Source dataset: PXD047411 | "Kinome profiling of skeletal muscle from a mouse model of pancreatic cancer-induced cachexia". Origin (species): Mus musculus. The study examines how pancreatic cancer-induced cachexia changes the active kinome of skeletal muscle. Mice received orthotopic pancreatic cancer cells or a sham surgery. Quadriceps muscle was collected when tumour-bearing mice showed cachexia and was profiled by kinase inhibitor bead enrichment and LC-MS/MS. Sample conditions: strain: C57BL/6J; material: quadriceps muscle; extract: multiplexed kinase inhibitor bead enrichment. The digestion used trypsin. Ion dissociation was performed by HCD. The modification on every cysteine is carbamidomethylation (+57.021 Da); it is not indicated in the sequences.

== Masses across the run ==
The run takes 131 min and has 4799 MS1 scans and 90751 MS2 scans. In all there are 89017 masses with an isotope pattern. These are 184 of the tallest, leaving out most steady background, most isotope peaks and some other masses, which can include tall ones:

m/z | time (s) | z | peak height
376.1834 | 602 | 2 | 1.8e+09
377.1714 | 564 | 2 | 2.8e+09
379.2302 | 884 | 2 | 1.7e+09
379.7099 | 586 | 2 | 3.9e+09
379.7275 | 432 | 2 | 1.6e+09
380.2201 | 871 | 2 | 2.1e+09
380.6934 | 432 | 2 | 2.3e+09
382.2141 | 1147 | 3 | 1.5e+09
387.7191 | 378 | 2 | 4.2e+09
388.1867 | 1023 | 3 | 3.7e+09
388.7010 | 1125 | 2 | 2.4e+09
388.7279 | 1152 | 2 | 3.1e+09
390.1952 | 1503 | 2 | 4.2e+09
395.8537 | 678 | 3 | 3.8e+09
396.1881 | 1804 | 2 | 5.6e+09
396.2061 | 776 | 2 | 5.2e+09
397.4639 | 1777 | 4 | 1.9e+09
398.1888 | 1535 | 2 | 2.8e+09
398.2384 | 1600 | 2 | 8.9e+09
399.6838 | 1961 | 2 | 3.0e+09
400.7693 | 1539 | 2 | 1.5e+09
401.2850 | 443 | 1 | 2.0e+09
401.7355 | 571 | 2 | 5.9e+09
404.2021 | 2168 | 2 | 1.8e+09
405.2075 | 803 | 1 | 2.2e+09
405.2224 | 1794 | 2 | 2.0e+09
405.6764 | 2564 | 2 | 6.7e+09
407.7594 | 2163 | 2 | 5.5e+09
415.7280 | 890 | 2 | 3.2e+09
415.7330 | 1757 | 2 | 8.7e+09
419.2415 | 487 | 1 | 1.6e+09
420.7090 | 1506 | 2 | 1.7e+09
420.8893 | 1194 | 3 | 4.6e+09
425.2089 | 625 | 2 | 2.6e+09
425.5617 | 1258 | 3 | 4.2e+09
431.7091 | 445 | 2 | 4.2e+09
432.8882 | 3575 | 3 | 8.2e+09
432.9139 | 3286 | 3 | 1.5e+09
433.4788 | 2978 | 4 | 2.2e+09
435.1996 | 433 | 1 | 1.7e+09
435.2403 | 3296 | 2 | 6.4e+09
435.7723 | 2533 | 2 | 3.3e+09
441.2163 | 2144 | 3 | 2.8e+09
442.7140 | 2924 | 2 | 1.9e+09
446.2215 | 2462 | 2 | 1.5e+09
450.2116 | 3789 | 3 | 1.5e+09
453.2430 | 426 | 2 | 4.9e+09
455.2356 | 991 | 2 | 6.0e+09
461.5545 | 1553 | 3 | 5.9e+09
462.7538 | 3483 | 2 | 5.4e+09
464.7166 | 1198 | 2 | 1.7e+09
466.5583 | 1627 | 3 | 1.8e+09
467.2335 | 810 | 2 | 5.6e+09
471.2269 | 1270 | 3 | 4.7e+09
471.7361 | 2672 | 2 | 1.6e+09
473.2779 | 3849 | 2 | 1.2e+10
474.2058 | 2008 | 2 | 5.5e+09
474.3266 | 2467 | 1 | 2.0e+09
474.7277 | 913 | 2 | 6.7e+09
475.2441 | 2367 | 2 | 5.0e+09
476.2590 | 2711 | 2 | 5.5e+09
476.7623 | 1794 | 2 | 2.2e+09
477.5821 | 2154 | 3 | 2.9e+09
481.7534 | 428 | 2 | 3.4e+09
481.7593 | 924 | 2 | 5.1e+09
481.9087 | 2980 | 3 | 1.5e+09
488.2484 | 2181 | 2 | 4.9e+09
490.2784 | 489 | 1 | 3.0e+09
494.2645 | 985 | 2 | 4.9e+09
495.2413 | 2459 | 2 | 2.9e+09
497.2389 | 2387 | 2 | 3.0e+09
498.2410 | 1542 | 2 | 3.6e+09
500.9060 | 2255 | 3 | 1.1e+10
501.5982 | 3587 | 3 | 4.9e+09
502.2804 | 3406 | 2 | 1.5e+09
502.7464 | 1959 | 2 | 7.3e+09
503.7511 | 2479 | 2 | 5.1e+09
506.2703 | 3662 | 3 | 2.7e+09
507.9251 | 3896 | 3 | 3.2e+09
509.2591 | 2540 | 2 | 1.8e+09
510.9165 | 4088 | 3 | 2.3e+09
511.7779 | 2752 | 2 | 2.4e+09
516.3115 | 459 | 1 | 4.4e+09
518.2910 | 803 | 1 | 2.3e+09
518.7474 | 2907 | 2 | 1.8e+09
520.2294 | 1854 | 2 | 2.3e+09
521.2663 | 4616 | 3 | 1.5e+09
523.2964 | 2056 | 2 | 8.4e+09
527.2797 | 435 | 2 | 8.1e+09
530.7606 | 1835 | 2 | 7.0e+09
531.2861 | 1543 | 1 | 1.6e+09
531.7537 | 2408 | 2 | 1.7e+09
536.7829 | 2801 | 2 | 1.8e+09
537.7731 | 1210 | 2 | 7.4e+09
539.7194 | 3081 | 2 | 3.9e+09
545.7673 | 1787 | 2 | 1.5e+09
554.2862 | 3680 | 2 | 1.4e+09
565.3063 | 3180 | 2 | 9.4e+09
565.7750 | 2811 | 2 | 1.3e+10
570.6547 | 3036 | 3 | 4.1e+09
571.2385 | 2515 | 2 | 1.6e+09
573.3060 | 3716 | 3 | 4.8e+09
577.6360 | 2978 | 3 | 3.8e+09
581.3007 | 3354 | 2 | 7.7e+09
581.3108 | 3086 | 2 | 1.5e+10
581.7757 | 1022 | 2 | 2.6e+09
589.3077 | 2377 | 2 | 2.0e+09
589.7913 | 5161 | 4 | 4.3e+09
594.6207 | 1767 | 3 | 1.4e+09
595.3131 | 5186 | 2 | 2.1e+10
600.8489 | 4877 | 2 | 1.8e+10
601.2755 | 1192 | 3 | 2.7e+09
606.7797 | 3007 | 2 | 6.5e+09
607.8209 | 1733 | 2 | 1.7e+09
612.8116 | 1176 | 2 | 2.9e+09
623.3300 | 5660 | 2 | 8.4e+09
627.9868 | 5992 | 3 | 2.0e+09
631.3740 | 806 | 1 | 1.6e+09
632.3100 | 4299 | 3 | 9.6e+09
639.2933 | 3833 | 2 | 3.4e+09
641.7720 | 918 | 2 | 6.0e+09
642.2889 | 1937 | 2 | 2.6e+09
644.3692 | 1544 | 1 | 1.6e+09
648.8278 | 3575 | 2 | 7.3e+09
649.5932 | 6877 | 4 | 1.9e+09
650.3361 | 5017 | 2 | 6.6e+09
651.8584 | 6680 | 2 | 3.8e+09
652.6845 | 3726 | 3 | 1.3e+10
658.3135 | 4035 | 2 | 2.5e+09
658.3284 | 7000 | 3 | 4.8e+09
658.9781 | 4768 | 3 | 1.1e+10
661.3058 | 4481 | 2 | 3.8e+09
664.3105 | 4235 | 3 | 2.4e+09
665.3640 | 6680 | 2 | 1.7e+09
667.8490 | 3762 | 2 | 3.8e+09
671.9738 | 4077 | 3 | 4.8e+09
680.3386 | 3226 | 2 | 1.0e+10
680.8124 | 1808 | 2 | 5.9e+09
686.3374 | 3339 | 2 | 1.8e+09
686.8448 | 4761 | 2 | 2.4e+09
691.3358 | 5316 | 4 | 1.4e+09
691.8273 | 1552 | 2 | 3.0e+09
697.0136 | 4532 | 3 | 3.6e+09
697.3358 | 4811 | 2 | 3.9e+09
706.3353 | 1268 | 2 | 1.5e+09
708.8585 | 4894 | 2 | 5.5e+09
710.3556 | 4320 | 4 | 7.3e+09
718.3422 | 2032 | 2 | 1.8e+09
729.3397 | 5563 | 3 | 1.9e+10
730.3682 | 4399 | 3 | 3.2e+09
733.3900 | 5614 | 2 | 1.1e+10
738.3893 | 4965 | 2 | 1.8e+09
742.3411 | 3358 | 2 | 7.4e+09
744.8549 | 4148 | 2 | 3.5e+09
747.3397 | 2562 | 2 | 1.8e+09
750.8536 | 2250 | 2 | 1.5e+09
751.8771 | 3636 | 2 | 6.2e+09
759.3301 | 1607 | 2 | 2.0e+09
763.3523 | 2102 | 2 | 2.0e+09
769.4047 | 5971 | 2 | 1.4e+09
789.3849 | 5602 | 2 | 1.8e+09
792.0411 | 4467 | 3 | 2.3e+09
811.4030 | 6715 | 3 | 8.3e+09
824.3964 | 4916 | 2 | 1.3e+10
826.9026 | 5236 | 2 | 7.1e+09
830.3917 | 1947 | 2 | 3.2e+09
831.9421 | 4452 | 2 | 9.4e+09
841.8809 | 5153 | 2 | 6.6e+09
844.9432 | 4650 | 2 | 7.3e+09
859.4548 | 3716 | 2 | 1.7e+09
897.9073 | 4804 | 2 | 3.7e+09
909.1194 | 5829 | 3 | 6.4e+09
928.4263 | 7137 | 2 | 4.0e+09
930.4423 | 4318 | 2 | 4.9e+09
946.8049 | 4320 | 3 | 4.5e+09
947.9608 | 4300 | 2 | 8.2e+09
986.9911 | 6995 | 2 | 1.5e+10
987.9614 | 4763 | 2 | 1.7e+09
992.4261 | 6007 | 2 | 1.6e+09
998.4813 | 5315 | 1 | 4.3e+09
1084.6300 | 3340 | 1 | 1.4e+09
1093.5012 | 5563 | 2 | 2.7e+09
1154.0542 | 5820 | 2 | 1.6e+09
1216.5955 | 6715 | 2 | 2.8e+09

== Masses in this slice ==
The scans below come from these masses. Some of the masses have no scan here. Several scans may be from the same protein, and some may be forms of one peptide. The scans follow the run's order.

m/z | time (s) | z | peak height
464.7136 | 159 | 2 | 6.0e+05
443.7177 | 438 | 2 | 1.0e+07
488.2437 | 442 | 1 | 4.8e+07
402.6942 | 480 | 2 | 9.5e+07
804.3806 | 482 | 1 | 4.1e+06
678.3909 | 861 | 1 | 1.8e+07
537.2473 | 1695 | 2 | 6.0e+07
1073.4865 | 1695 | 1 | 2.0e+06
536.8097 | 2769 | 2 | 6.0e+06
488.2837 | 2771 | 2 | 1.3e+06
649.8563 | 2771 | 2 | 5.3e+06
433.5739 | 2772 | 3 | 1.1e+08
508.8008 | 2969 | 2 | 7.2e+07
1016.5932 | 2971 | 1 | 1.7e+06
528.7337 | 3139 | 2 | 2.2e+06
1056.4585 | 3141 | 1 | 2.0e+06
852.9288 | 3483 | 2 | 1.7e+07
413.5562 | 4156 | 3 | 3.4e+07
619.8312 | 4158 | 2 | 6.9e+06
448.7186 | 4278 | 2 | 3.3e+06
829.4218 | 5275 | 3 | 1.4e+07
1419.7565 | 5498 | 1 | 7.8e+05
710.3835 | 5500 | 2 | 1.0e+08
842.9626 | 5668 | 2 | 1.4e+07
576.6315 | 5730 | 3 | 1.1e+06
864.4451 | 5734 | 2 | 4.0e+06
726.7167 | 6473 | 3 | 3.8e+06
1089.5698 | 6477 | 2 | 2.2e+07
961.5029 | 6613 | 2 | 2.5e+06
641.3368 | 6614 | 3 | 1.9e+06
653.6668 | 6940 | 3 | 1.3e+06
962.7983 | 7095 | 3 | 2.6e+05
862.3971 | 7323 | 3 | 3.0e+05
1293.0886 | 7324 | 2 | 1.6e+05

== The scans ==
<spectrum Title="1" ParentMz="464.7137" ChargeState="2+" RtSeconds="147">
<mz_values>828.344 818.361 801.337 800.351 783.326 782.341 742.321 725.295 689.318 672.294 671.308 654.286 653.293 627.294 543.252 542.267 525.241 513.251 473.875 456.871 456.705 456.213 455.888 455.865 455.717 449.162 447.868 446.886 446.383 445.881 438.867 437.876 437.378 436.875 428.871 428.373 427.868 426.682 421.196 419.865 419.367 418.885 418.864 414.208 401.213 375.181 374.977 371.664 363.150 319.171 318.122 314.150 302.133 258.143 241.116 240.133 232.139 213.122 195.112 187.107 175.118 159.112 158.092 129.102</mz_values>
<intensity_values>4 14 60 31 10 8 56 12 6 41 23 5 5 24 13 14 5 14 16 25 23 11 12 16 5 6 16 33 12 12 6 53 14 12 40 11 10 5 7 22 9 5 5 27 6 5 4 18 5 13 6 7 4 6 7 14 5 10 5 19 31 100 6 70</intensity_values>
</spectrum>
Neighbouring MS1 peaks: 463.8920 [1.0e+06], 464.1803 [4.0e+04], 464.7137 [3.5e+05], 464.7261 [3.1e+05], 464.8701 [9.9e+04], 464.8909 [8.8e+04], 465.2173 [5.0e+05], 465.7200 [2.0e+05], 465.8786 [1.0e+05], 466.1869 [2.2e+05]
Marked peaks:
m/z 158.092: y1-NH3
m/z 159.112: a2
m/z 175.118: y1
m/z 187.107: b2
m/z 232.139: y2
m/z 302.133: b3
m/z 314.150: y6(2+)
m/z 319.171: y3
m/z 363.150: y7-NH3(2+)
m/z 371.664: y7(2+)
m/z 421.196: y8(2+)
m/z 513.251: y5
m/z 627.294: y6
m/z 725.295: y7-NH3
m/z 742.321: y7
Call: SVDNGHSGR (99%)
From: Titin (Ttn, A2ASS6)

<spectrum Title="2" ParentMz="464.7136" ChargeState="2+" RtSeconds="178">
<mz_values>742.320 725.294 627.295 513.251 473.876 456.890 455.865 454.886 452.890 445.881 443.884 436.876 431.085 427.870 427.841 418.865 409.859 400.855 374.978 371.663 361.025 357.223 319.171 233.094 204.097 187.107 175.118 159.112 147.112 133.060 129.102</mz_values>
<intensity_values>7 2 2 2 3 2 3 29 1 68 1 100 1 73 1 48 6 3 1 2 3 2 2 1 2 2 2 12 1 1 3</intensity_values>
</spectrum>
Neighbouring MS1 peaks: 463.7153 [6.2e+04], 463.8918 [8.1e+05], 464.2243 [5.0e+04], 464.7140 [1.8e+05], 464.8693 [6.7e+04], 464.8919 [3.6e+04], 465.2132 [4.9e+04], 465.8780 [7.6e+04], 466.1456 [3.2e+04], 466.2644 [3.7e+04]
The same precursor as scan 1. Shared peaks include that scan's b2, y1, y3, y5, y6, y7 and y7(2+).
Marked peaks:
m/z 159.112: a2
m/z 175.118: y1
m/z 187.107: b2
m/z 319.171: y3
m/z 371.663: y7(2+)
m/z 513.251: y5
m/z 627.295: y6
m/z 725.294: y7-NH3
m/z 742.320: y7
Call: SVDNGHSGR (90%)
From: Titin (Ttn, A2ASS6)

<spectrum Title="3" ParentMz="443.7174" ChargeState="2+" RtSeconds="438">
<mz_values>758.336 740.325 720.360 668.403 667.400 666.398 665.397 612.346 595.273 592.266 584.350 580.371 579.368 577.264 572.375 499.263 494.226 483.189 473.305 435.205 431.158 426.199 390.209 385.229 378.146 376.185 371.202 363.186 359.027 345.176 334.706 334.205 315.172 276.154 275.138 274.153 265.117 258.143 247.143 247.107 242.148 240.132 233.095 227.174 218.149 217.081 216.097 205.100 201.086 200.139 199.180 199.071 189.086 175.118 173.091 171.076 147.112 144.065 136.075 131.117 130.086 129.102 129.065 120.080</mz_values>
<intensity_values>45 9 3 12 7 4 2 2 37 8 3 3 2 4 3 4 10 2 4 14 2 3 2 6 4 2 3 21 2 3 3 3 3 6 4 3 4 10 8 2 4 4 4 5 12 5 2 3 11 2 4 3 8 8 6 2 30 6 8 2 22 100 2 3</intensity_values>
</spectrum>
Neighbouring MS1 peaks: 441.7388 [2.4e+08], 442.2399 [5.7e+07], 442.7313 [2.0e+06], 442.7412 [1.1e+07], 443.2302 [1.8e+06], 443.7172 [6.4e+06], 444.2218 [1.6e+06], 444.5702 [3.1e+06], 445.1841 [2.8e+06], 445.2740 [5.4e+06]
Marked peaks:
m/z 129.102: y1-H2O
m/z 130.086: y1-NH3
m/z 136.075: immonium Y
m/z 147.112: y1
m/z 189.086: int(SE-CO)
m/z 199.071: int(SE-H2O)
m/z 205.100: int(TM-CO)
m/z 217.081: int(SE)
m/z 233.095: int(TM)
m/z 247.107: int(YT-H2O)
m/z 258.143: y2-H2O
m/z 265.117: int(YT)
m/z 274.153: b2-H2O
m/z 275.138: b2-NH3
m/z 276.154: y2
m/z 345.176: y3-H2O
m/z 363.186: y3
m/z 376.185: b3-NH3
m/z 435.205: parent-NH3(2+)
m/z 483.189: int(YTMS)
m/z 494.226: y4
m/z 577.264: y5-H2O
m/z 595.273: y5
m/z 740.325: b6
m/z 758.336: y6
Call: KYTMSEK (99%)
From: Titin (Ttn, A2ASS6)

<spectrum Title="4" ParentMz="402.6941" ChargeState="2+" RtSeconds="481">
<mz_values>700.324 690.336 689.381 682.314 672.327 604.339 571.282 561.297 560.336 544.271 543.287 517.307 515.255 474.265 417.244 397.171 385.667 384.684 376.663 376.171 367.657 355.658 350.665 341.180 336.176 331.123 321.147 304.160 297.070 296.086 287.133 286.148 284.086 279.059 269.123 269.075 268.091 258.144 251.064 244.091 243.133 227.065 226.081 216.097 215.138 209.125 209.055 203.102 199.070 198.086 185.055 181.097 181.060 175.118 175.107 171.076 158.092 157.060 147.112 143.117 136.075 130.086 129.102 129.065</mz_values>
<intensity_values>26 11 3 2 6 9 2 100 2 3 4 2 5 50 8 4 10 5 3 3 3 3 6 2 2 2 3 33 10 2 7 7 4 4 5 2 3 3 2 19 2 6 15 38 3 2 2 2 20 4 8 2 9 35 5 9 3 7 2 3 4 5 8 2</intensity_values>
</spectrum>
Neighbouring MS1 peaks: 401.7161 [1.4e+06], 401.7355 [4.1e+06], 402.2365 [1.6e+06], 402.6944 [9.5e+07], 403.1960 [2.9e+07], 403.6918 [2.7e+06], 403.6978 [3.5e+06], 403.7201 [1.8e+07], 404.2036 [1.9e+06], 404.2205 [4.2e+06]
Marked peaks:
m/z 158.092: y1-NH3
m/z 175.118: y1
m/z 215.138: int(IE-CO)
m/z 216.097: a2
m/z 226.081: b2-H2O
m/z 227.065: b2-NH3
m/z 243.133: int(IE)
m/z 244.091: b2
m/z 258.144: int(SGI)
m/z 286.148: y2-H2O
m/z 287.133: y2-NH3
m/z 304.160: y2
m/z 331.123: b3
m/z 417.244: y3
m/z 474.265: y4
m/z 543.287: y5-H2O
m/z 544.271: y5-NH3
m/z 561.297: y5
m/z 672.327: y6-H2O
m/z 690.336: y6
Call: NESGIER (99%)
From: Titin (Ttn, A2ASS6)

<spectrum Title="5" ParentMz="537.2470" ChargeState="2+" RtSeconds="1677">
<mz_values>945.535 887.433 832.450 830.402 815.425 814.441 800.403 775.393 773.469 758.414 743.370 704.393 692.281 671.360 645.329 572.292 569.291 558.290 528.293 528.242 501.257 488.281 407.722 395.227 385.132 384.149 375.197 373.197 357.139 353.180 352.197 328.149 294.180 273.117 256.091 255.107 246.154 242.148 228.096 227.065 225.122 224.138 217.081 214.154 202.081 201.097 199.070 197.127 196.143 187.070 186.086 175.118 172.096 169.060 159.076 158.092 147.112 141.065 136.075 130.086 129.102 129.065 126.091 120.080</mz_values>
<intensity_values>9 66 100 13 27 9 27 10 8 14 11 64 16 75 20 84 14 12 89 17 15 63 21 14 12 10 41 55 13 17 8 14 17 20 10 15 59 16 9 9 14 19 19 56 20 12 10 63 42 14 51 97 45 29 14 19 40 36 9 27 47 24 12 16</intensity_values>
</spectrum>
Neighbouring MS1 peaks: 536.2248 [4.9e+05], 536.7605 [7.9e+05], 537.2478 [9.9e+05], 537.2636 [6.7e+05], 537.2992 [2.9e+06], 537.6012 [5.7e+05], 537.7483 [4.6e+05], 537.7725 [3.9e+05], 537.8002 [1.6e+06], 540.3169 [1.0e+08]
Marked peaks:
m/z 120.080: immonium F
m/z 129.102: y1-H2O
m/z 130.086: y1-NH3
m/z 136.075: immonium Y
m/z 147.112: y1
m/z 227.065: b2-NH3
m/z 294.180: y2
m/z 395.227: y3
m/z 528.242: parent-H2O(2+)
m/z 558.290: y4
m/z 743.370: y6
m/z 830.402: y7
Call: QDSGQYTFK (90%)
From: Titin (Ttn, A2ASS6)

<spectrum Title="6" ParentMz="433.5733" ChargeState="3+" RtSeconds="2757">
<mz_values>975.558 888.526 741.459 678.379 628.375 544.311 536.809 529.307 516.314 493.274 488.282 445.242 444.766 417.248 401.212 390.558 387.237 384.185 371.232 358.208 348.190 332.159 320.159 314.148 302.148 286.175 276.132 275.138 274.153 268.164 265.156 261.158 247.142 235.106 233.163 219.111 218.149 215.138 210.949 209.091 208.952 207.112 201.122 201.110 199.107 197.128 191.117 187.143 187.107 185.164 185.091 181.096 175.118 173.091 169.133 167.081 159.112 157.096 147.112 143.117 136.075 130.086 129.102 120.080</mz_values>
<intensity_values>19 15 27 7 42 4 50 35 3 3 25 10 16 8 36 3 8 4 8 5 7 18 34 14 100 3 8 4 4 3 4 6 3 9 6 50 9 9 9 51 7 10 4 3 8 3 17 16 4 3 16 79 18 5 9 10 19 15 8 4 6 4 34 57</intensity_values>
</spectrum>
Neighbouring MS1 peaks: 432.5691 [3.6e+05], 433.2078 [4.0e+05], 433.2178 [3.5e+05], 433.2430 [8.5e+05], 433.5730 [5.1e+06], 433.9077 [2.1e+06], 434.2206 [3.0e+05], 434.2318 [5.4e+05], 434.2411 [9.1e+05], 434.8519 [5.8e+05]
Marked peaks:
m/z 120.080: immonium F
m/z 157.096: int(PS-CO)
m/z 167.081: int(PS-H2O)
m/z 175.118: y1
m/z 185.091: int(PS)
m/z 199.107: a2
m/z 201.110: y3(2+)
m/z 207.112: int(SF-CO)
m/z 209.091: b2-H2O
m/z 233.163: int(FL-CO)
m/z 235.106: int(SF)
m/z 261.158: int(FL)
m/z 265.156: y4(2+)
m/z 314.148: int(PSF-H2O)
m/z 332.159: int(PSF)
m/z 348.190: int(SFL)
m/z 358.208: y9(3+)
m/z 371.232: y6(2+)
m/z 384.185: y3-NH3
m/z 390.558: y10(3+)
m/z 401.212: y3
m/z 444.766: y7(2+)
m/z 445.242: int(PSFL)
m/z 488.282: y8(2+)
m/z 529.307: y4
m/z 536.809: y9(2+)
m/z 544.311: int(PSFLV)
m/z 628.375: y5
m/z 741.459: y6
m/z 888.526: y7
m/z 975.558: y8
Call: EPPSFLVKPER (99%)
From: Titin (Ttn, A2ASS6)

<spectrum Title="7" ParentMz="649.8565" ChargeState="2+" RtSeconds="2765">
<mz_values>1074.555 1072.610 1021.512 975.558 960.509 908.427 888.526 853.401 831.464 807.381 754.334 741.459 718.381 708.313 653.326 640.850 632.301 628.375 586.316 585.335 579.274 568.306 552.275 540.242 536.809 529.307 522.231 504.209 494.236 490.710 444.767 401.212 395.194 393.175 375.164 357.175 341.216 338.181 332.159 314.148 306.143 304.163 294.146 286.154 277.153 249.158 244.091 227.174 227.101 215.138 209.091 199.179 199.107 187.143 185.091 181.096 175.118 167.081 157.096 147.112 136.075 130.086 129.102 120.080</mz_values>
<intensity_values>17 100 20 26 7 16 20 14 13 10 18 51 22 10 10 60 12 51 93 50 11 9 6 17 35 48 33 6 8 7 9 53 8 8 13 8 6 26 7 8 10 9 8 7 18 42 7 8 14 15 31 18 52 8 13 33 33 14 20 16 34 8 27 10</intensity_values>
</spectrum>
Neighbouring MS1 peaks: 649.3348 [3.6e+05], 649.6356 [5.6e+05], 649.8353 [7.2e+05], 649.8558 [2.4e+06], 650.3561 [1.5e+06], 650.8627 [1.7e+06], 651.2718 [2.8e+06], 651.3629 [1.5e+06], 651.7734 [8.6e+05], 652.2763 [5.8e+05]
The same neutral mass as scan 6, in a different charge state and at about the same time. The peaks in common include scan 6's y3, y4, y5, y6, y7, y7(2+), y8 and y9(2+).
Marked peaks:
m/z 120.080: immonium F
m/z 157.096: int(PS-CO)
m/z 167.081: int(PS-H2O)
m/z 175.118: y1
m/z 185.091: int(PS)
m/z 199.107: a2
m/z 209.091: b2-H2O
m/z 227.101: b2
m/z 304.163: y2
m/z 306.143: b3-H2O
m/z 314.148: int(PSF-H2O)
m/z 332.159: int(PSF)
m/z 393.175: b4-H2O
m/z 401.212: y3
m/z 444.767: y7(2+)
m/z 529.307: y4
m/z 536.809: y9(2+)
m/z 540.242: b5-H2O
m/z 585.335: y10(2+)
m/z 628.375: y5
m/z 640.850: parent-H2O(2+)
m/z 653.326: b6-H2O
m/z 741.459: y6
m/z 888.526: y7
m/z 975.558: y8
m/z 1072.610: y9
Call: EPPSFLVKPER (99%)
From: Titin (Ttn, A2ASS6)

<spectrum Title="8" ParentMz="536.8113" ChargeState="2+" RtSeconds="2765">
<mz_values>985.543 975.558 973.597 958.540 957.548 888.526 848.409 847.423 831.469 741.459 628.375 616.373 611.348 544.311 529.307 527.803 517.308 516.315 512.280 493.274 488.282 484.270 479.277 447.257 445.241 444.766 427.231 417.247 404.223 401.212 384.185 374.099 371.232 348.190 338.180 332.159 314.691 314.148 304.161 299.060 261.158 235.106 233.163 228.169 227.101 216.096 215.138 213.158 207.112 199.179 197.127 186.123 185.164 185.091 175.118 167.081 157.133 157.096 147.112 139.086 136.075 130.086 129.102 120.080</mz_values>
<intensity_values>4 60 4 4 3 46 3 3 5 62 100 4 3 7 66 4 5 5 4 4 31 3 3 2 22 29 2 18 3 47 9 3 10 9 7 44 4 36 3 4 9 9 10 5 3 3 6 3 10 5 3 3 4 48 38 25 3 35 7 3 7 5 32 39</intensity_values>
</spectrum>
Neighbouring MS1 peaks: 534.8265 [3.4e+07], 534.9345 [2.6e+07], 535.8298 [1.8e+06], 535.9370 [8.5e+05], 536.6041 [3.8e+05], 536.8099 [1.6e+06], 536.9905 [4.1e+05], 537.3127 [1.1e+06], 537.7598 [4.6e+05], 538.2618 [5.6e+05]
Relative to scan 6, the neutral mass is about 226.09 Da lighter. Recurring here: scan 6's y4, y5, y6, y6(2+), y7, y7(2+), y8 and y8(2+).
Marked peaks:
m/z 120.080: immonium F
m/z 157.096: a2
m/z 167.081: b2-H2O
m/z 175.118: y1
m/z 185.091: b2
m/z 185.164: int(LV-CO)
m/z 207.112: int(SF-CO)
m/z 213.158: int(LV)
m/z 227.101: int(PE)
m/z 228.169: int(VK)
m/z 233.163: int(FL-CO)
m/z 235.106: int(SF)
m/z 261.158: int(FL)
m/z 304.161: y2
m/z 314.148: b3-H2O
m/z 314.691: y5(2+)
m/z 332.159: b3
m/z 348.190: int(SFL)
m/z 371.232: y6(2+)
m/z 384.185: y3-NH3
m/z 401.212: y3
m/z 417.247: a4
m/z 427.231: b4-H2O
m/z 444.766: y7(2+)
m/z 445.241: b4
m/z 447.257: int(SFLV)
m/z 479.277: y8-H2O(2+)
m/z 488.282: y8(2+)
m/z 512.280: y4-NH3
m/z 516.315: a5
m/z 527.803: parent-H2O(2+)
m/z 529.307: y4
m/z 544.311: b5
m/z 611.348: y5-NH3
m/z 628.375: y5
m/z 741.459: y6
m/z 888.526: y7
m/z 957.548: y8-H2O
m/z 975.558: y8
Call: PSFLVKPER (99%)
From: Titin (Ttn, A2ASS6)

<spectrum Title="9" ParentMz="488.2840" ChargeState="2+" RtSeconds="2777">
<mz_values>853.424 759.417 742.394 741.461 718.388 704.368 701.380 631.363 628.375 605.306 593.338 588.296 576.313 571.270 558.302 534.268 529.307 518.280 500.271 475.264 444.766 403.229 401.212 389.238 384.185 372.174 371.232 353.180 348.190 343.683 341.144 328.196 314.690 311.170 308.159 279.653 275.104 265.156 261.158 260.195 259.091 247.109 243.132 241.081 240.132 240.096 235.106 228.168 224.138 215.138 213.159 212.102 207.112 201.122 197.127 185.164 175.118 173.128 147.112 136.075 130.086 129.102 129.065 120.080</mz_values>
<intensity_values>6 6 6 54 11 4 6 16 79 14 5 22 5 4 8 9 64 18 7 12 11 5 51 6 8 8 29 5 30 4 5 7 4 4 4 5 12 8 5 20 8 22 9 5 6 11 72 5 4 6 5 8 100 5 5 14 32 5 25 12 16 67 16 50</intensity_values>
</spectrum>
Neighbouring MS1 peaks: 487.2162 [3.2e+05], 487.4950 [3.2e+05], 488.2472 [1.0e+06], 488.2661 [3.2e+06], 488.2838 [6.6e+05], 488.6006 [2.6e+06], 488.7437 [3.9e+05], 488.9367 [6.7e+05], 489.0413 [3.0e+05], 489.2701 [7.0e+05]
Against scan 8, the neutral mass is about 97.05 Da lighter. The two peak together, so the shorter may have broken off the longer in the ion source. Shared peaks include scan 8's y1, y3, y4, y5, y5(2+), y6, y6(2+) and y7(2+). Shifted by that mass: scan 8's b3 to 235.106 (b2 here), b4 to 348.190 (b3 here).
Marked peaks:
m/z 120.080: immonium F
m/z 175.118: y1
m/z 185.164: int(LV-CO)
m/z 207.112: a2
m/z 213.159: int(LV)
m/z 228.168: int(VK)
m/z 235.106: b2
m/z 261.158: int(FL)
m/z 265.156: y4(2+)
m/z 314.690: y5(2+)
m/z 328.196: b6-NH3(2+)
m/z 348.190: b3
m/z 371.232: y6(2+)
m/z 384.185: y3-NH3
m/z 401.212: y3
m/z 444.766: y7(2+)
m/z 529.307: y4
m/z 628.375: y5
m/z 741.461: y6
Call: SFLVKPER (99%)
From: Titin (Ttn, A2ASS6)

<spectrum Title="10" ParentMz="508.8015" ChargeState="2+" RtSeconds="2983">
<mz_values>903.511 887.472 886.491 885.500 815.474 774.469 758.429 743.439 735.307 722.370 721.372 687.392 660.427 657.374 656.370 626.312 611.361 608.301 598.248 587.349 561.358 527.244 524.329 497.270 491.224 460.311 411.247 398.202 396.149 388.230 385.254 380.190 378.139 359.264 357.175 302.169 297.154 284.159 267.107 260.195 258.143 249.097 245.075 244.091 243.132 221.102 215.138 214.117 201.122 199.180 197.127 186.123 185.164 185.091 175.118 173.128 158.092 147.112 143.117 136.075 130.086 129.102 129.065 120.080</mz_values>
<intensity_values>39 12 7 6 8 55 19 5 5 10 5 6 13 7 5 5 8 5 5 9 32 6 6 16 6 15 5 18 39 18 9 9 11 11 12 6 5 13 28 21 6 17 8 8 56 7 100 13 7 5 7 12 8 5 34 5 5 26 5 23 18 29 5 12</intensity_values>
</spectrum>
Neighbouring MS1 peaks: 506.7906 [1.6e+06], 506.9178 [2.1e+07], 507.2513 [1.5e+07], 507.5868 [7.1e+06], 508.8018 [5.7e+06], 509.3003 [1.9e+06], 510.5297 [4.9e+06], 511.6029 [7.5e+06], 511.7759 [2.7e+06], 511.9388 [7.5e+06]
Marked peaks:
m/z 129.102: y1-H2O
m/z 130.086: y1-NH3
m/z 147.112: y1
m/z 173.128: int(VT-CO)
m/z 186.123: int(NV-CO)
m/z 201.122: int(VT)
m/z 214.117: int(NV)
m/z 215.138: a2
m/z 243.132: b2
m/z 244.091: int(EN)
m/z 260.195: y2
m/z 284.159: int(VTT-H2O)
m/z 302.169: int(VTT)
m/z 357.175: b3
m/z 359.264: y3
m/z 460.311: y4
m/z 561.358: y5
m/z 660.427: y6
m/z 774.469: y7
m/z 885.500: y8-H2O
m/z 886.491: y8-NH3
m/z 903.511: y8
Call: IENVTTVLK (99%)
From: Titin (Ttn, A2ASS6)

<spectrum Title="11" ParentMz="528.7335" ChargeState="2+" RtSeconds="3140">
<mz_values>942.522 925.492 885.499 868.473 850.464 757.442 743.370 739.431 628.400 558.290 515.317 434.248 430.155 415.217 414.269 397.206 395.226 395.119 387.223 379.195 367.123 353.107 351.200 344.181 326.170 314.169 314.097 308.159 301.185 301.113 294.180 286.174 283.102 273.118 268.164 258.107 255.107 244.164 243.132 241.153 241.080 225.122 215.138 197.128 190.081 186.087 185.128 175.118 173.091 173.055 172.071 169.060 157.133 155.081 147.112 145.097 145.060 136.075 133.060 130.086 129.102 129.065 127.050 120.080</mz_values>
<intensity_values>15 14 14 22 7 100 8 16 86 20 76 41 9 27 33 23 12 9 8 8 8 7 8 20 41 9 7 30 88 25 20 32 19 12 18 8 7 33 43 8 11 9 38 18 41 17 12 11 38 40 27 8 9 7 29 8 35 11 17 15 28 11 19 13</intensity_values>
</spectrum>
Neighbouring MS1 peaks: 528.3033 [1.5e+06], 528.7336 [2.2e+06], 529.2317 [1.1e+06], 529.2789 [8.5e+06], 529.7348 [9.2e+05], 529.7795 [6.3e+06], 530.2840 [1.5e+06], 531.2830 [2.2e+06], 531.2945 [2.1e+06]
Against scan 5, this peptide measures about 17.03 Da lighter. The peaks in common include scan 5's y1, y2, y3, y4 and y6.
Marked peaks:
m/z 120.080: immonium F
m/z 129.102: y1-H2O
m/z 130.086: y1-NH3
m/z 136.075: immonium Y
m/z 147.112: y1
m/z 294.180: y2
m/z 314.097: b3
m/z 353.107: b4-H2O
m/z 395.226: y3
m/z 558.290: y4
m/z 743.370: y6
Call: [Gln->pyro-Glu]-QDSGQYTFK (90%)
From: Titin (Ttn, A2ASS6)

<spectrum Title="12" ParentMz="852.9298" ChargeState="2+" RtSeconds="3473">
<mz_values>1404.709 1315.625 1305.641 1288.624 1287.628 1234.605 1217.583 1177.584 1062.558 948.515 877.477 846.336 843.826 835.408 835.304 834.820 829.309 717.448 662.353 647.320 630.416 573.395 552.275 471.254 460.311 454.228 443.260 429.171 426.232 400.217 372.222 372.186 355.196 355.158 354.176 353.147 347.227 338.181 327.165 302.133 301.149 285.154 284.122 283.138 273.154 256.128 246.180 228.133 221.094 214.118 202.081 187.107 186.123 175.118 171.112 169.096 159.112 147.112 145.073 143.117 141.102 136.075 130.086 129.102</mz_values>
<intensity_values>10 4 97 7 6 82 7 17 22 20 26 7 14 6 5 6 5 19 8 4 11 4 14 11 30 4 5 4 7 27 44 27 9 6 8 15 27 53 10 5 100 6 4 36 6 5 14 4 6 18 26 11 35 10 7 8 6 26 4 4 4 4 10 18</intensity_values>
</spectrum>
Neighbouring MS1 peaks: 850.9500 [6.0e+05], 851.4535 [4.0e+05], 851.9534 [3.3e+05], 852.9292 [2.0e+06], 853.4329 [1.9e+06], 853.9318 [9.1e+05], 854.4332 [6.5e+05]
Marked peaks:
m/z 129.102: y1-H2O
m/z 130.086: y1-NH3
m/z 143.117: int(VA-CO)
m/z 147.112: y1
m/z 159.112: a2
m/z 169.096: b2-H2O
m/z 171.112: int(VA)
m/z 186.123: int(NV-CO)
m/z 187.107: b2
m/z 202.081: int(SN)
m/z 214.118: int(NV)
m/z 228.133: int(VAG)
m/z 246.180: y2
m/z 273.154: a3
m/z 283.138: b3-H2O
m/z 284.122: b3-NH3
m/z 285.154: int(NVA)
m/z 301.149: b3
m/z 347.227: y3
m/z 372.186: int(SNVA)
m/z 372.222: a4
m/z 400.217: b4
m/z 443.260: a5
m/z 454.228: b5-NH3
m/z 460.311: y4
m/z 471.254: b5
m/z 573.395: y5
m/z 630.416: y6
m/z 717.448: y7
m/z 877.477: y8
m/z 948.515: y9
m/z 1062.558: y10
m/z 1177.584: y11
m/z 1217.583: y12-NH3
m/z 1234.605: y12
m/z 1287.628: y13-H2O
m/z 1288.624: y13-NH3
m/z 1305.641: y13
m/z 1404.709: y14
Call: VSNVAGDNACSGILTVK (99%)
From: Titin (Ttn, A2ASS6)

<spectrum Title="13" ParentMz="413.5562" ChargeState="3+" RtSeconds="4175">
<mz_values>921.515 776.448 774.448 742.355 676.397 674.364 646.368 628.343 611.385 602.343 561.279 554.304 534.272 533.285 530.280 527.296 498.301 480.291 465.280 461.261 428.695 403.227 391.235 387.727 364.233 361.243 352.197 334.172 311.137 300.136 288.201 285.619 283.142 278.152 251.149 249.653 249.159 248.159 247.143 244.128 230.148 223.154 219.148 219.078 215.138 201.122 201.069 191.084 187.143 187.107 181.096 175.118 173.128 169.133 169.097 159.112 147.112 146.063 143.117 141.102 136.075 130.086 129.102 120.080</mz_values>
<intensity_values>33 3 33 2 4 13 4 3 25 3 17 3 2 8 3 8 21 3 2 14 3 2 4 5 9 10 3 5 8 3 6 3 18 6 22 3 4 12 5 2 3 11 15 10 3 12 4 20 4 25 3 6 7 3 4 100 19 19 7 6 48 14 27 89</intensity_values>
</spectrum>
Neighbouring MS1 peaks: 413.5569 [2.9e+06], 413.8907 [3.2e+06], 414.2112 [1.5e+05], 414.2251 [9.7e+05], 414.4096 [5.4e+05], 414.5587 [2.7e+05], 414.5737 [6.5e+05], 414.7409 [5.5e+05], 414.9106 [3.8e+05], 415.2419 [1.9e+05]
Marked peaks:
m/z 120.080: immonium F
m/z 129.102: y1-H2O
m/z 130.086: y1-NH3
m/z 136.075: immonium Y
m/z 147.112: y1
m/z 159.112: int(SV-CO)
m/z 169.097: int(SV-H2O)
m/z 187.107: int(SV)
m/z 187.143: int(IT-CO)
m/z 191.084: a2
m/z 201.069: b2-H2O
m/z 215.138: int(IT)
m/z 219.078: b2
m/z 219.148: int(VF-CO)
m/z 223.154: int(LH-CO)
m/z 230.148: y2-H2O
m/z 247.143: int(VF)
m/z 248.159: y2
m/z 249.653: y4(2+)
m/z 251.149: int(LH)
m/z 283.142: int(FY-CO)
m/z 300.136: b3-H2O
m/z 311.137: int(FY)
m/z 334.172: int(SVF)
m/z 352.197: int(HIT)
m/z 361.243: y3
m/z 364.233: int(LHI)
m/z 387.727: y6(2+)
m/z 461.261: y7(2+)
m/z 465.280: int(LHIT)
m/z 480.291: y4-H2O
m/z 498.301: y4
m/z 527.296: int(YLHI)
m/z 561.279: int(FYLH)
m/z 611.385: y5
m/z 774.448: y6
m/z 921.515: y7
Call: MSVFYLHITK (99%)
From: Titin (Ttn, A2ASS6)

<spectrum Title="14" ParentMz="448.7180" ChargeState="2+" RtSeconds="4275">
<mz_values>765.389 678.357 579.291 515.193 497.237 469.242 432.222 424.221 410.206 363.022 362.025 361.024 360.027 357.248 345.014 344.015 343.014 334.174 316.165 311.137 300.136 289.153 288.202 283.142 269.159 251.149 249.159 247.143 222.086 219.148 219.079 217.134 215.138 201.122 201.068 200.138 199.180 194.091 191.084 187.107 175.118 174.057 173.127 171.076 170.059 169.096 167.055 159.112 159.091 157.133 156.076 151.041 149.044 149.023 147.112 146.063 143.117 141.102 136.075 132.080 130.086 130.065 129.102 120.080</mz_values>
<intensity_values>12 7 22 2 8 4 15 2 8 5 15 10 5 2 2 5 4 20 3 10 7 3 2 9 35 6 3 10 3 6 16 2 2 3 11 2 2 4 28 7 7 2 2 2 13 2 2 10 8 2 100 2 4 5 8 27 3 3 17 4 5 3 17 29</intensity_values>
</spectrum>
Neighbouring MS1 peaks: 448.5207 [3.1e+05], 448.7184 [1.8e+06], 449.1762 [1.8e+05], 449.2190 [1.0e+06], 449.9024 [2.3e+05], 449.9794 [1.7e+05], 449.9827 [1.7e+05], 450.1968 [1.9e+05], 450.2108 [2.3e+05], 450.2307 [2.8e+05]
Compared with scan 13, this peptide measures about 342.23 Da lighter. Shared peaks include scan 13's b2. Shifted by that mass: that scan's y4 to 156.076 (y1 here), y5 to 269.159 (y2 here), y6 to 432.222 (y3 here), y7 to 579.291 (y4 here).
Marked peaks:
m/z 120.080: immonium F
m/z 136.075: immonium Y
m/z 156.076: y1
m/z 159.112: int(SV-CO)
m/z 169.096: int(SV-H2O)
m/z 187.107: int(SV)
m/z 191.084: a2
m/z 201.068: b2-H2O
m/z 219.079: b2
m/z 219.148: int(VF-CO)
m/z 247.143: int(VF)
m/z 251.149: y2-H2O
m/z 269.159: y2
m/z 283.142: int(FY-CO)
m/z 300.136: b3-H2O
m/z 311.137: int(FY)
m/z 316.165: int(SVF-H2O)
m/z 334.174: int(SVF)
m/z 410.206: int(VFY)
m/z 424.221: int(FYL)
m/z 432.222: y3
m/z 497.237: int(SVFY)
m/z 579.291: y4
m/z 678.357: y5
m/z 765.389: y6
Call: MSVFYLH (99%)
From: Titin (Ttn, A2ASS6)

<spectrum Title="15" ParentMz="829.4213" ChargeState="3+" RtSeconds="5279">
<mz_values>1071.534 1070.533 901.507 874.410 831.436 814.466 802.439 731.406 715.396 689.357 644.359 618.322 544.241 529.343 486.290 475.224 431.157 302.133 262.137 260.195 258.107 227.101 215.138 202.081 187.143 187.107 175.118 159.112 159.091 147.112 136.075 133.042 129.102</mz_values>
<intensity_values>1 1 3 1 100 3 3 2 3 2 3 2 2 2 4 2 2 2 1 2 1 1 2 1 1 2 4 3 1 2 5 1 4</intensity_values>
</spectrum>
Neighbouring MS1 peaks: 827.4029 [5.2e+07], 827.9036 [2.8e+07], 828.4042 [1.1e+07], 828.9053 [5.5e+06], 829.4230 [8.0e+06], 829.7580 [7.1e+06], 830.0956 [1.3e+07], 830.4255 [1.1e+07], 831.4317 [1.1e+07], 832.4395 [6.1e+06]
Marked peaks:
m/z 129.102: y1-H2O
m/z 133.042: immonium C(cam)
m/z 147.112: y1
m/z 159.112: a2
m/z 187.107: b2
m/z 260.195: y2
m/z 302.133: b3
m/z 486.290: y4
m/z 644.359: y6
m/z 715.396: y7
m/z 814.466: y8
m/z 874.410: b8
m/z 1070.533: b10
m/z 1071.534: b10 isotope
Call: SVDVTEKDPVTLECVVAGTPELK (90%)
From: Titin (Ttn, A2ASS6)

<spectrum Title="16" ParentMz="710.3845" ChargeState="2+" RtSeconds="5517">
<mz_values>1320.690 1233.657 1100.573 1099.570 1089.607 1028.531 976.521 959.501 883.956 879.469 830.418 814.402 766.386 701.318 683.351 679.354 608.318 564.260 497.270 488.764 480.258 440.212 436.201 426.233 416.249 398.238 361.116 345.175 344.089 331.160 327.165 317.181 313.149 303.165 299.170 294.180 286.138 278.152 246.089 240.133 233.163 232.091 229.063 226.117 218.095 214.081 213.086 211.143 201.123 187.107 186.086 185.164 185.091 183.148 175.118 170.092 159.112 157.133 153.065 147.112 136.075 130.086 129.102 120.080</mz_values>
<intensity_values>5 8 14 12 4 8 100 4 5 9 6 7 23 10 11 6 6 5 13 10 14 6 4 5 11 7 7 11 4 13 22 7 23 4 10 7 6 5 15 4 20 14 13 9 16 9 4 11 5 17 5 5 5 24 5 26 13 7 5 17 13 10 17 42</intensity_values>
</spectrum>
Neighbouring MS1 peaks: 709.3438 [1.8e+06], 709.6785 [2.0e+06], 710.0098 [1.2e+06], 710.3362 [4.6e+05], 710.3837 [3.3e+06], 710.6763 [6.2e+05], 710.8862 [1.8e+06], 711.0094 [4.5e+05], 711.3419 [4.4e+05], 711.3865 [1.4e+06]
Marked peaks:
m/z 120.080: immonium F
m/z 129.102: y1-H2O
m/z 130.086: y1-NH3
m/z 147.112: y1
m/z 159.112: a2
m/z 183.148: int(LP-CO)
m/z 187.107: b2
m/z 201.123: int(SL)
m/z 211.143: int(LP)
m/z 214.081: int(SGS-H2O)
m/z 226.117: b3-H2O
m/z 232.091: int(SGS)
m/z 294.180: y2
m/z 303.165: a4
m/z 313.149: b4-H2O
m/z 331.160: b4
m/z 345.175: int(SGSL)
m/z 426.233: b5-H2O
m/z 480.258: y3
m/z 488.764: y8(2+)
m/z 497.270: int(PISAQ)
m/z 608.318: y4
m/z 679.354: y5
m/z 683.351: int(PISAQW)
m/z 766.386: y6
m/z 879.469: y7
m/z 959.501: y8-NH3
m/z 976.521: y8
m/z 1089.607: y9
m/z 1233.657: y11
m/z 1320.690: y12
Call: VSGSLPISAQWFK (99%)
From: Titin (Ttn, A2ASS6)

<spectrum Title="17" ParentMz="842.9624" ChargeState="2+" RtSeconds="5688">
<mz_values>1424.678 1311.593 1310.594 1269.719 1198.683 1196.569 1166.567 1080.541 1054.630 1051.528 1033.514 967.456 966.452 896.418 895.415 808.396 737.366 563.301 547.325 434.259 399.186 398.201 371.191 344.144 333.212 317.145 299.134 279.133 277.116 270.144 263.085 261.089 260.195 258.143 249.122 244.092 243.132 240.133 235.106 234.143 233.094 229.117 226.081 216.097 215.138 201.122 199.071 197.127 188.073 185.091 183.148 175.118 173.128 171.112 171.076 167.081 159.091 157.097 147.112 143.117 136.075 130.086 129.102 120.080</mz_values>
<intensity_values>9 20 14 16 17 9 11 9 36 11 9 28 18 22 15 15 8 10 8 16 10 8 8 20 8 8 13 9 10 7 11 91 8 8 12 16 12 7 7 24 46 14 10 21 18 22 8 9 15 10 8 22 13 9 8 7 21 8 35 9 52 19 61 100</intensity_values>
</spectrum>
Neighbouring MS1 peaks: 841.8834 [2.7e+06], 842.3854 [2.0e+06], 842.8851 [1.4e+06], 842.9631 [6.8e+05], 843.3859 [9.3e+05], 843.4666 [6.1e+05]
Marked peaks:
m/z 129.102: y1-H2O
m/z 130.086: y1-NH3
m/z 147.112: y1
m/z 159.091: immonium W
m/z 199.071: b2-NH3
m/z 216.097: b2
m/z 260.195: y2
m/z 299.134: b3-H2O
m/z 317.145: b3
m/z 398.201: b4-H2O
m/z 399.186: b4-NH3
m/z 547.325: y4
m/z 1054.630: y9
m/z 1198.683: y11
m/z 1269.719: y12
Call: QSTVAGSPPISITWLK (99%)
From: Titin (Ttn, A2ASS6)

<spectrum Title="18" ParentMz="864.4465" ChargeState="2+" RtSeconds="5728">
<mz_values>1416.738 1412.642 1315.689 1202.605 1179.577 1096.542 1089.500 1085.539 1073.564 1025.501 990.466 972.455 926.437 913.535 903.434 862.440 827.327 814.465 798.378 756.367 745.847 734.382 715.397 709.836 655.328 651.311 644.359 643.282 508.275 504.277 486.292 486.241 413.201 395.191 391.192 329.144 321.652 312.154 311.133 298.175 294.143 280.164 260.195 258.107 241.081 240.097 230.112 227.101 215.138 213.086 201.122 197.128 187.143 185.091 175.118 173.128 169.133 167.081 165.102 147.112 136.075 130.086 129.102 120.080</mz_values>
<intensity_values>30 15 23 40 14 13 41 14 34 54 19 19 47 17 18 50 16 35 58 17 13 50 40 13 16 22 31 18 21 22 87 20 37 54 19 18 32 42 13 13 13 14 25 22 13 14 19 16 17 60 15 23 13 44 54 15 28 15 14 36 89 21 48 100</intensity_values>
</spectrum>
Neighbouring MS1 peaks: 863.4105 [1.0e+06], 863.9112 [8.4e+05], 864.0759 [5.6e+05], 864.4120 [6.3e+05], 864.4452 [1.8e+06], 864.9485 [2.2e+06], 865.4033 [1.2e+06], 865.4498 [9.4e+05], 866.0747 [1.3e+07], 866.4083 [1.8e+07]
Relative to scan 15, the neutral mass is about 758.36 Da lighter. Shared peaks include scan 15's y1, y2, y4, y6, y7 and y8.
Marked peaks:
m/z 129.102: y1-H2O
m/z 130.086: y1-NH3
m/z 147.112: y1
m/z 185.091: a2
m/z 213.086: b2
m/z 230.112: int(AGT)
m/z 260.195: y2
m/z 280.164: int(PVT-H2O)
m/z 294.143: b3-H2O
m/z 298.175: int(PVT)
m/z 312.154: b3
m/z 395.191: b4-H2O
m/z 413.201: b4
m/z 486.292: y4
m/z 508.275: b5-H2O
m/z 644.359: y6
m/z 655.328: b6
m/z 715.397: y7
m/z 814.465: y8
m/z 913.535: y9
m/z 1073.564: y10
m/z 1202.605: y11
m/z 1315.689: y12
m/z 1416.738: y13
Call: DPVTLECVVAGTPELK (99%)
From: Titin (Ttn, A2ASS6)

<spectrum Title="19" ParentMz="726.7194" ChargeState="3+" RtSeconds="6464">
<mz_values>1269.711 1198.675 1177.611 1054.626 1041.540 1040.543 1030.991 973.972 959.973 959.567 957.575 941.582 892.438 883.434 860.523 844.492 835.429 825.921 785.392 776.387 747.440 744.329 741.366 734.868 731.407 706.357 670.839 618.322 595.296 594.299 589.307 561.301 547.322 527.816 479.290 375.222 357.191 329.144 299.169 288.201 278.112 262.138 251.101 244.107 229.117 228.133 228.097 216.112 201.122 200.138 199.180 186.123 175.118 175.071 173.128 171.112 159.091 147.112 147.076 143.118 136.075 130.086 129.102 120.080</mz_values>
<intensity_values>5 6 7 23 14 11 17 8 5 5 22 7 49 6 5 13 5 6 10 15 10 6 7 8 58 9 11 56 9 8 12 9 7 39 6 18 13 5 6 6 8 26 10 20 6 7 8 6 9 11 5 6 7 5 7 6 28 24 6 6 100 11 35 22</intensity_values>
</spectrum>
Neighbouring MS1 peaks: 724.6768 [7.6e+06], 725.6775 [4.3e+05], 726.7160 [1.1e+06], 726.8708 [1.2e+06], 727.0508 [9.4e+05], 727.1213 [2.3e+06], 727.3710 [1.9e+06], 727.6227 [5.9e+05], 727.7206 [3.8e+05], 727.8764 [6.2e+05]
Against scan 17, this peptide measures about 493.23 Da heavier. Shared peaks include scan 17's y1, y4, y9, y11 and y12.
Marked peaks:
m/z 120.080: immonium F
m/z 129.102: y1-H2O
m/z 130.086: y1-NH3
m/z 147.076: a2
m/z 147.112: y1
m/z 159.091: immonium W
m/z 175.071: b2
m/z 228.097: b3-H2O
m/z 228.133: int(VAG)
m/z 329.144: b4-H2O
m/z 479.290: y8(2+)
m/z 527.816: y9(2+)
m/z 547.322: y4
m/z 747.440: y6
m/z 860.523: y7
m/z 957.575: y8
m/z 1054.626: y9
m/z 1198.675: y11
m/z 1269.711: y12
Call: SSATFQSTVAGSPPISITWLK (90%)
From: Titin (Ttn, A2ASS6)
Apparently also in the isolation window: GKAEAHFSLVHYAGTVDYNIIGWLDK (4+), giving b2 186.123, y2 262.138, y3 375.222, y4 561.301, b6 594.299, y5 618.322, y6 731.407, b7 741.366, y7 844.492, b10 1040.543, b11 1177.611

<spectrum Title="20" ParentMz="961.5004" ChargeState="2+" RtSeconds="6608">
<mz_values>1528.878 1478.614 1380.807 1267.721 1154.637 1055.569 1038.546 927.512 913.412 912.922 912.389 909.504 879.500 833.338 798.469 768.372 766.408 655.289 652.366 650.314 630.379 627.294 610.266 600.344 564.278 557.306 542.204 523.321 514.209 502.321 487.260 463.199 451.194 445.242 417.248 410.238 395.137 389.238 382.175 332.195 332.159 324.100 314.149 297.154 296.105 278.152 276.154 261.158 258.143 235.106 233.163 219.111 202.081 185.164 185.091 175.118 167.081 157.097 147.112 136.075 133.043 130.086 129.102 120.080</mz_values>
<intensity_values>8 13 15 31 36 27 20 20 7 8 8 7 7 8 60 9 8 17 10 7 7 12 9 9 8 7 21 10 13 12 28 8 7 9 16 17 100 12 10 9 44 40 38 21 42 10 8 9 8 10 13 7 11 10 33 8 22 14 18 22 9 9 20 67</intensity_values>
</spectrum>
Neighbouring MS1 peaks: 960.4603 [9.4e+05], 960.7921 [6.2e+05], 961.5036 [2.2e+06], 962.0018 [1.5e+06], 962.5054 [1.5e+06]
Marked peaks:
m/z 120.080: immonium F
m/z 129.102: y1-H2O
m/z 130.086: y1-NH3
m/z 133.043: a1
m/z 136.075: immonium Y
m/z 147.112: y1
m/z 219.111: int(AF)
m/z 233.163: int(FL-CO)
m/z 235.106: int(YA)
m/z 258.143: y2-H2O
m/z 261.158: int(FL)
m/z 276.154: y2
m/z 296.105: a2
m/z 297.154: int(PAQ)
m/z 324.100: b2
m/z 332.195: int(AFL)
m/z 382.175: int(YAF)
m/z 389.238: y3
m/z 395.137: b3
m/z 410.238: int(PAQI)
m/z 502.321: y4
m/z 514.209: a4
m/z 523.321: int(PAQII)
m/z 542.204: b4
m/z 627.294: a5
m/z 630.379: y5
m/z 652.366: int(PAQIIE)
m/z 655.289: b5
m/z 768.372: b6
m/z 798.469: y7
m/z 909.504: y8-H2O
m/z 927.512: y8
m/z 1038.546: y9-NH3
m/z 1055.569: y9
m/z 1154.637: y10
m/z 1267.721: y11
m/z 1380.807: y12
Call: CYAFLLVQEPAQIIEK (99%)
From: Titin (Ttn, A2ASS6)

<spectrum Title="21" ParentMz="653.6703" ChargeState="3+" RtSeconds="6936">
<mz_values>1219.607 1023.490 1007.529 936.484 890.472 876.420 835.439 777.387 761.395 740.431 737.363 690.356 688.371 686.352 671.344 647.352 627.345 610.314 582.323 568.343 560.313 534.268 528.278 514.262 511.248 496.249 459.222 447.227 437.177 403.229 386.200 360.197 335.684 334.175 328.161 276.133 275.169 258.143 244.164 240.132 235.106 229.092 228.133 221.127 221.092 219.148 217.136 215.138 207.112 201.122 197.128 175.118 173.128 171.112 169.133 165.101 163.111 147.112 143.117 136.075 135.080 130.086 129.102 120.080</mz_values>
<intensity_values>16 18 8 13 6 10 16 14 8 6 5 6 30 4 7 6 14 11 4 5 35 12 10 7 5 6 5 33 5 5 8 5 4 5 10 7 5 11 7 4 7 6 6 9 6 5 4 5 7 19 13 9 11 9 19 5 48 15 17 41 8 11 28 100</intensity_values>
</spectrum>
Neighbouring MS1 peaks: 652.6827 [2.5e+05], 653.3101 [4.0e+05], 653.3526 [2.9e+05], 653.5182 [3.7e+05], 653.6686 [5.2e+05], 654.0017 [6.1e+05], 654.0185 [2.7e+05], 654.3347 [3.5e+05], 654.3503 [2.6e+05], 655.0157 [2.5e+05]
Marked peaks:
m/z 120.080: immonium F
m/z 136.075: immonium Y
m/z 175.118: y1
m/z 221.092: b2
m/z 240.132: int(GIS-H2O)
m/z 258.143: int(GIS)
m/z 334.175: b3
m/z 335.684: y6-H2O(2+)
m/z 360.197: y3
m/z 386.200: int(ISNA)
m/z 447.227: y4
m/z 560.313: y5
m/z 671.344: y6-NH3
m/z 688.371: y6
m/z 835.439: y7
m/z 936.484: y8
m/z 1007.529: y9
Call: YGISFVDGLATFQISNAR (99%)
From: Titin (Ttn, A2ASS6)

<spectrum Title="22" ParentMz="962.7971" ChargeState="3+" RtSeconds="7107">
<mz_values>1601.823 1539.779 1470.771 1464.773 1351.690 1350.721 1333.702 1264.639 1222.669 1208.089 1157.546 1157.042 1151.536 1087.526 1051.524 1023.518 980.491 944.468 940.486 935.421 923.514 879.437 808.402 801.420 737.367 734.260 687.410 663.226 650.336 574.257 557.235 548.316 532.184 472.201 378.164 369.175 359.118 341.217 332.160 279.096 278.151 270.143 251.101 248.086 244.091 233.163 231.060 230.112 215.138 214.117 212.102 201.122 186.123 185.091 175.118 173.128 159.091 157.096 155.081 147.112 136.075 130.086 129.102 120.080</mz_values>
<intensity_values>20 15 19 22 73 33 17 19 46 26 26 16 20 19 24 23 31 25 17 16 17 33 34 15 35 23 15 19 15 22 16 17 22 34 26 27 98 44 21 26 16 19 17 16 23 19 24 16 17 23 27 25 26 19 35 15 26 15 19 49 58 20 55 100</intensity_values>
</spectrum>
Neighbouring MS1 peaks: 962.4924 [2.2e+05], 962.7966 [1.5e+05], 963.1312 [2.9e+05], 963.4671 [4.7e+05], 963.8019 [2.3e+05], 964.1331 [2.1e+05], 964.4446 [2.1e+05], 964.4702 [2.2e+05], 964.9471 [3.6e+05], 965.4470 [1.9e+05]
Marked peaks:
m/z 120.080: immonium F
m/z 175.118: y1
m/z 231.060: b2
m/z 341.217: int(LQV)
m/z 359.118: b3
m/z 472.201: b4
m/z 687.410: y6
m/z 801.420: y14(2+)
m/z 1151.536: y20(2+)
m/z 1208.089: y21(2+)
m/z 1264.639: y11
m/z 1351.690: y12
m/z 1464.773: y13
m/z 1601.823: y14
Call: DDQILEENDNVHISFEDSVATLQVR (90%)
From: Titin (Ttn, A2ASS6)

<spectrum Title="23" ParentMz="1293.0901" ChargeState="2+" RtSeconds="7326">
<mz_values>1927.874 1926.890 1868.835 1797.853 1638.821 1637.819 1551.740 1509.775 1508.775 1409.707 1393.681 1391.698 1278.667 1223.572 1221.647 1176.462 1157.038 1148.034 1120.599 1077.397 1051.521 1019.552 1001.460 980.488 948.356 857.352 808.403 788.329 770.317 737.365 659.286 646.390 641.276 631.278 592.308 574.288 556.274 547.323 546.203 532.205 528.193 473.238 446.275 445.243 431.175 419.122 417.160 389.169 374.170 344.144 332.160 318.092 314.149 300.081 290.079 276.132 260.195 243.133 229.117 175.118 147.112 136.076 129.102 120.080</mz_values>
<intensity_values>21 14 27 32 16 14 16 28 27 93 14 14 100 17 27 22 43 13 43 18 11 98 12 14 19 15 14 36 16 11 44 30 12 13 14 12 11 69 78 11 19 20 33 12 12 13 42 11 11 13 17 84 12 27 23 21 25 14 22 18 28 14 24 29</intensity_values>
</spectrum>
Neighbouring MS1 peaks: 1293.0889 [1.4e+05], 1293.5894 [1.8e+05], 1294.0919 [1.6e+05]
Marked peaks:
m/z 120.080: immonium F
m/z 129.102: y1-H2O
m/z 147.112: y1
m/z 229.117: int(VE)
m/z 243.133: int(EL)
m/z 260.195: y2
m/z 290.079: int(EC)
m/z 300.081: b3-H2O
m/z 318.092: b3
m/z 344.144: int(DVE)
m/z 374.170: int(PFE)
m/z 389.169: a4
m/z 417.160: b4
m/z 419.122: int(ECE)
m/z 431.175: int(SDVE)
m/z 446.275: y3
m/z 473.238: int(PFEV)
m/z 528.193: b5-H2O
m/z 532.205: int(ELEC)
m/z 546.203: b5
m/z 547.323: y4
m/z 574.288: int(PFEVT)
m/z 641.276: b6-H2O
m/z 646.390: y5
m/z 659.286: b6
m/z 770.317: b7-H2O
m/z 788.329: b7
m/z 948.356: b8
m/z 1019.552: y8
m/z 1077.397: b9
m/z 1120.599: y9
m/z 1176.462: b10
m/z 1221.647: y10
m/z 1278.667: y11
m/z 1391.698: y12-H2O
m/z 1409.707: y12
m/z 1508.775: y13
m/z 1509.775: y13 isotope
m/z 1637.819: y14
m/z 1638.821: y14 isotope
m/z 1797.853: y15
m/z 1926.890: y16
Call: DSDVELECEVMGTTPFEVTWLK (99%)
From: Titin (Ttn, A2ASS6)

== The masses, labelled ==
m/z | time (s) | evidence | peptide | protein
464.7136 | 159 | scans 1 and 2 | SVDNGHSGR | Ttn
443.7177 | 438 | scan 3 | KYTMSEK | Ttn
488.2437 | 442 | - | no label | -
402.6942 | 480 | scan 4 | NESGIER | Ttn
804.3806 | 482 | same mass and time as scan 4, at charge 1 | NESGIER | Ttn
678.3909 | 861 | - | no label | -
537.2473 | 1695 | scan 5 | QDSGQYTFK | Ttn
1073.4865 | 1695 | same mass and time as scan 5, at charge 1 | QDSGQYTFK | Ttn
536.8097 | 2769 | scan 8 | PSFLVKPER | Ttn
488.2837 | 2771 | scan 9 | SFLVKPER | Ttn
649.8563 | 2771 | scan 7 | EPPSFLVKPER | Ttn
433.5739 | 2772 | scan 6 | EPPSFLVKPER | Ttn
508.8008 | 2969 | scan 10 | IENVTTVLK | Ttn
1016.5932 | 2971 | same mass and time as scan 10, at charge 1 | IENVTTVLK | Ttn
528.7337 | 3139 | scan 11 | [Gln->pyro-Glu]-QDSGQYTFK | Ttn
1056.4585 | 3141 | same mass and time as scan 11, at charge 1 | [Gln->pyro-Glu]-QDSGQYTFK | Ttn
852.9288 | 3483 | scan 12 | VSNVAGDNACSGILTVK | Ttn
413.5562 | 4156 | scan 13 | MSVFYLHITK | Ttn
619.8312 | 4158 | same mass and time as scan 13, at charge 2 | MSVFYLHITK | Ttn
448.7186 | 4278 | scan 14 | MSVFYLH | Ttn
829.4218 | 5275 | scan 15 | SVDVTEKDPVTLECVVAGTPELK | Ttn
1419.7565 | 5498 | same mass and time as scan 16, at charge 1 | VSGSLPISAQWFK | Ttn
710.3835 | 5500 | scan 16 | VSGSLPISAQWFK | Ttn
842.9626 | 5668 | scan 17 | QSTVAGSPPISITWLK | Ttn
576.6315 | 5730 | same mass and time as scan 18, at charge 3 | DPVTLECVVAGTPELK | Ttn
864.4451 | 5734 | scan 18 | DPVTLECVVAGTPELK | Ttn
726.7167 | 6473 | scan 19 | SSATFQSTVAGSPPISITWLK | Ttn
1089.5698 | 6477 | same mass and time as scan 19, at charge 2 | SSATFQSTVAGSPPISITWLK | Ttn
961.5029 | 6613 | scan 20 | CYAFLLVQEPAQIIEK | Ttn
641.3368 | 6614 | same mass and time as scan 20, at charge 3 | CYAFLLVQEPAQIIEK | Ttn
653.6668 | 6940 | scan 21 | YGISFVDGLATFQISNAR | Ttn
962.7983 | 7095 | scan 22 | DDQILEENDNVHISFEDSVATLQVR | Ttn
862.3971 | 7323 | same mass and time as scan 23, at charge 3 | DSDVELECEVMGTTPFEVTWLK | Ttn
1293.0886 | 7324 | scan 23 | DSDVELECEVMGTTPFEVTWLK | Ttn

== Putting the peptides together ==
- Scans 1, 2, 3, 4, 5, 6, 7, 8, 9, 10, 11, 12, 13, 14, 15, 16, 17, 18, 19, 20, 21, 22 and 23: 20 peptides of Titin (Ttn, A2ASS6). These scans cover residues 5796-5813, 5857-5878, 5888-5904, 5942-6005, 6012-6034, 6037-6059, 6094-6102, 6148-6160 and 6199-6226 of its 35213 residues.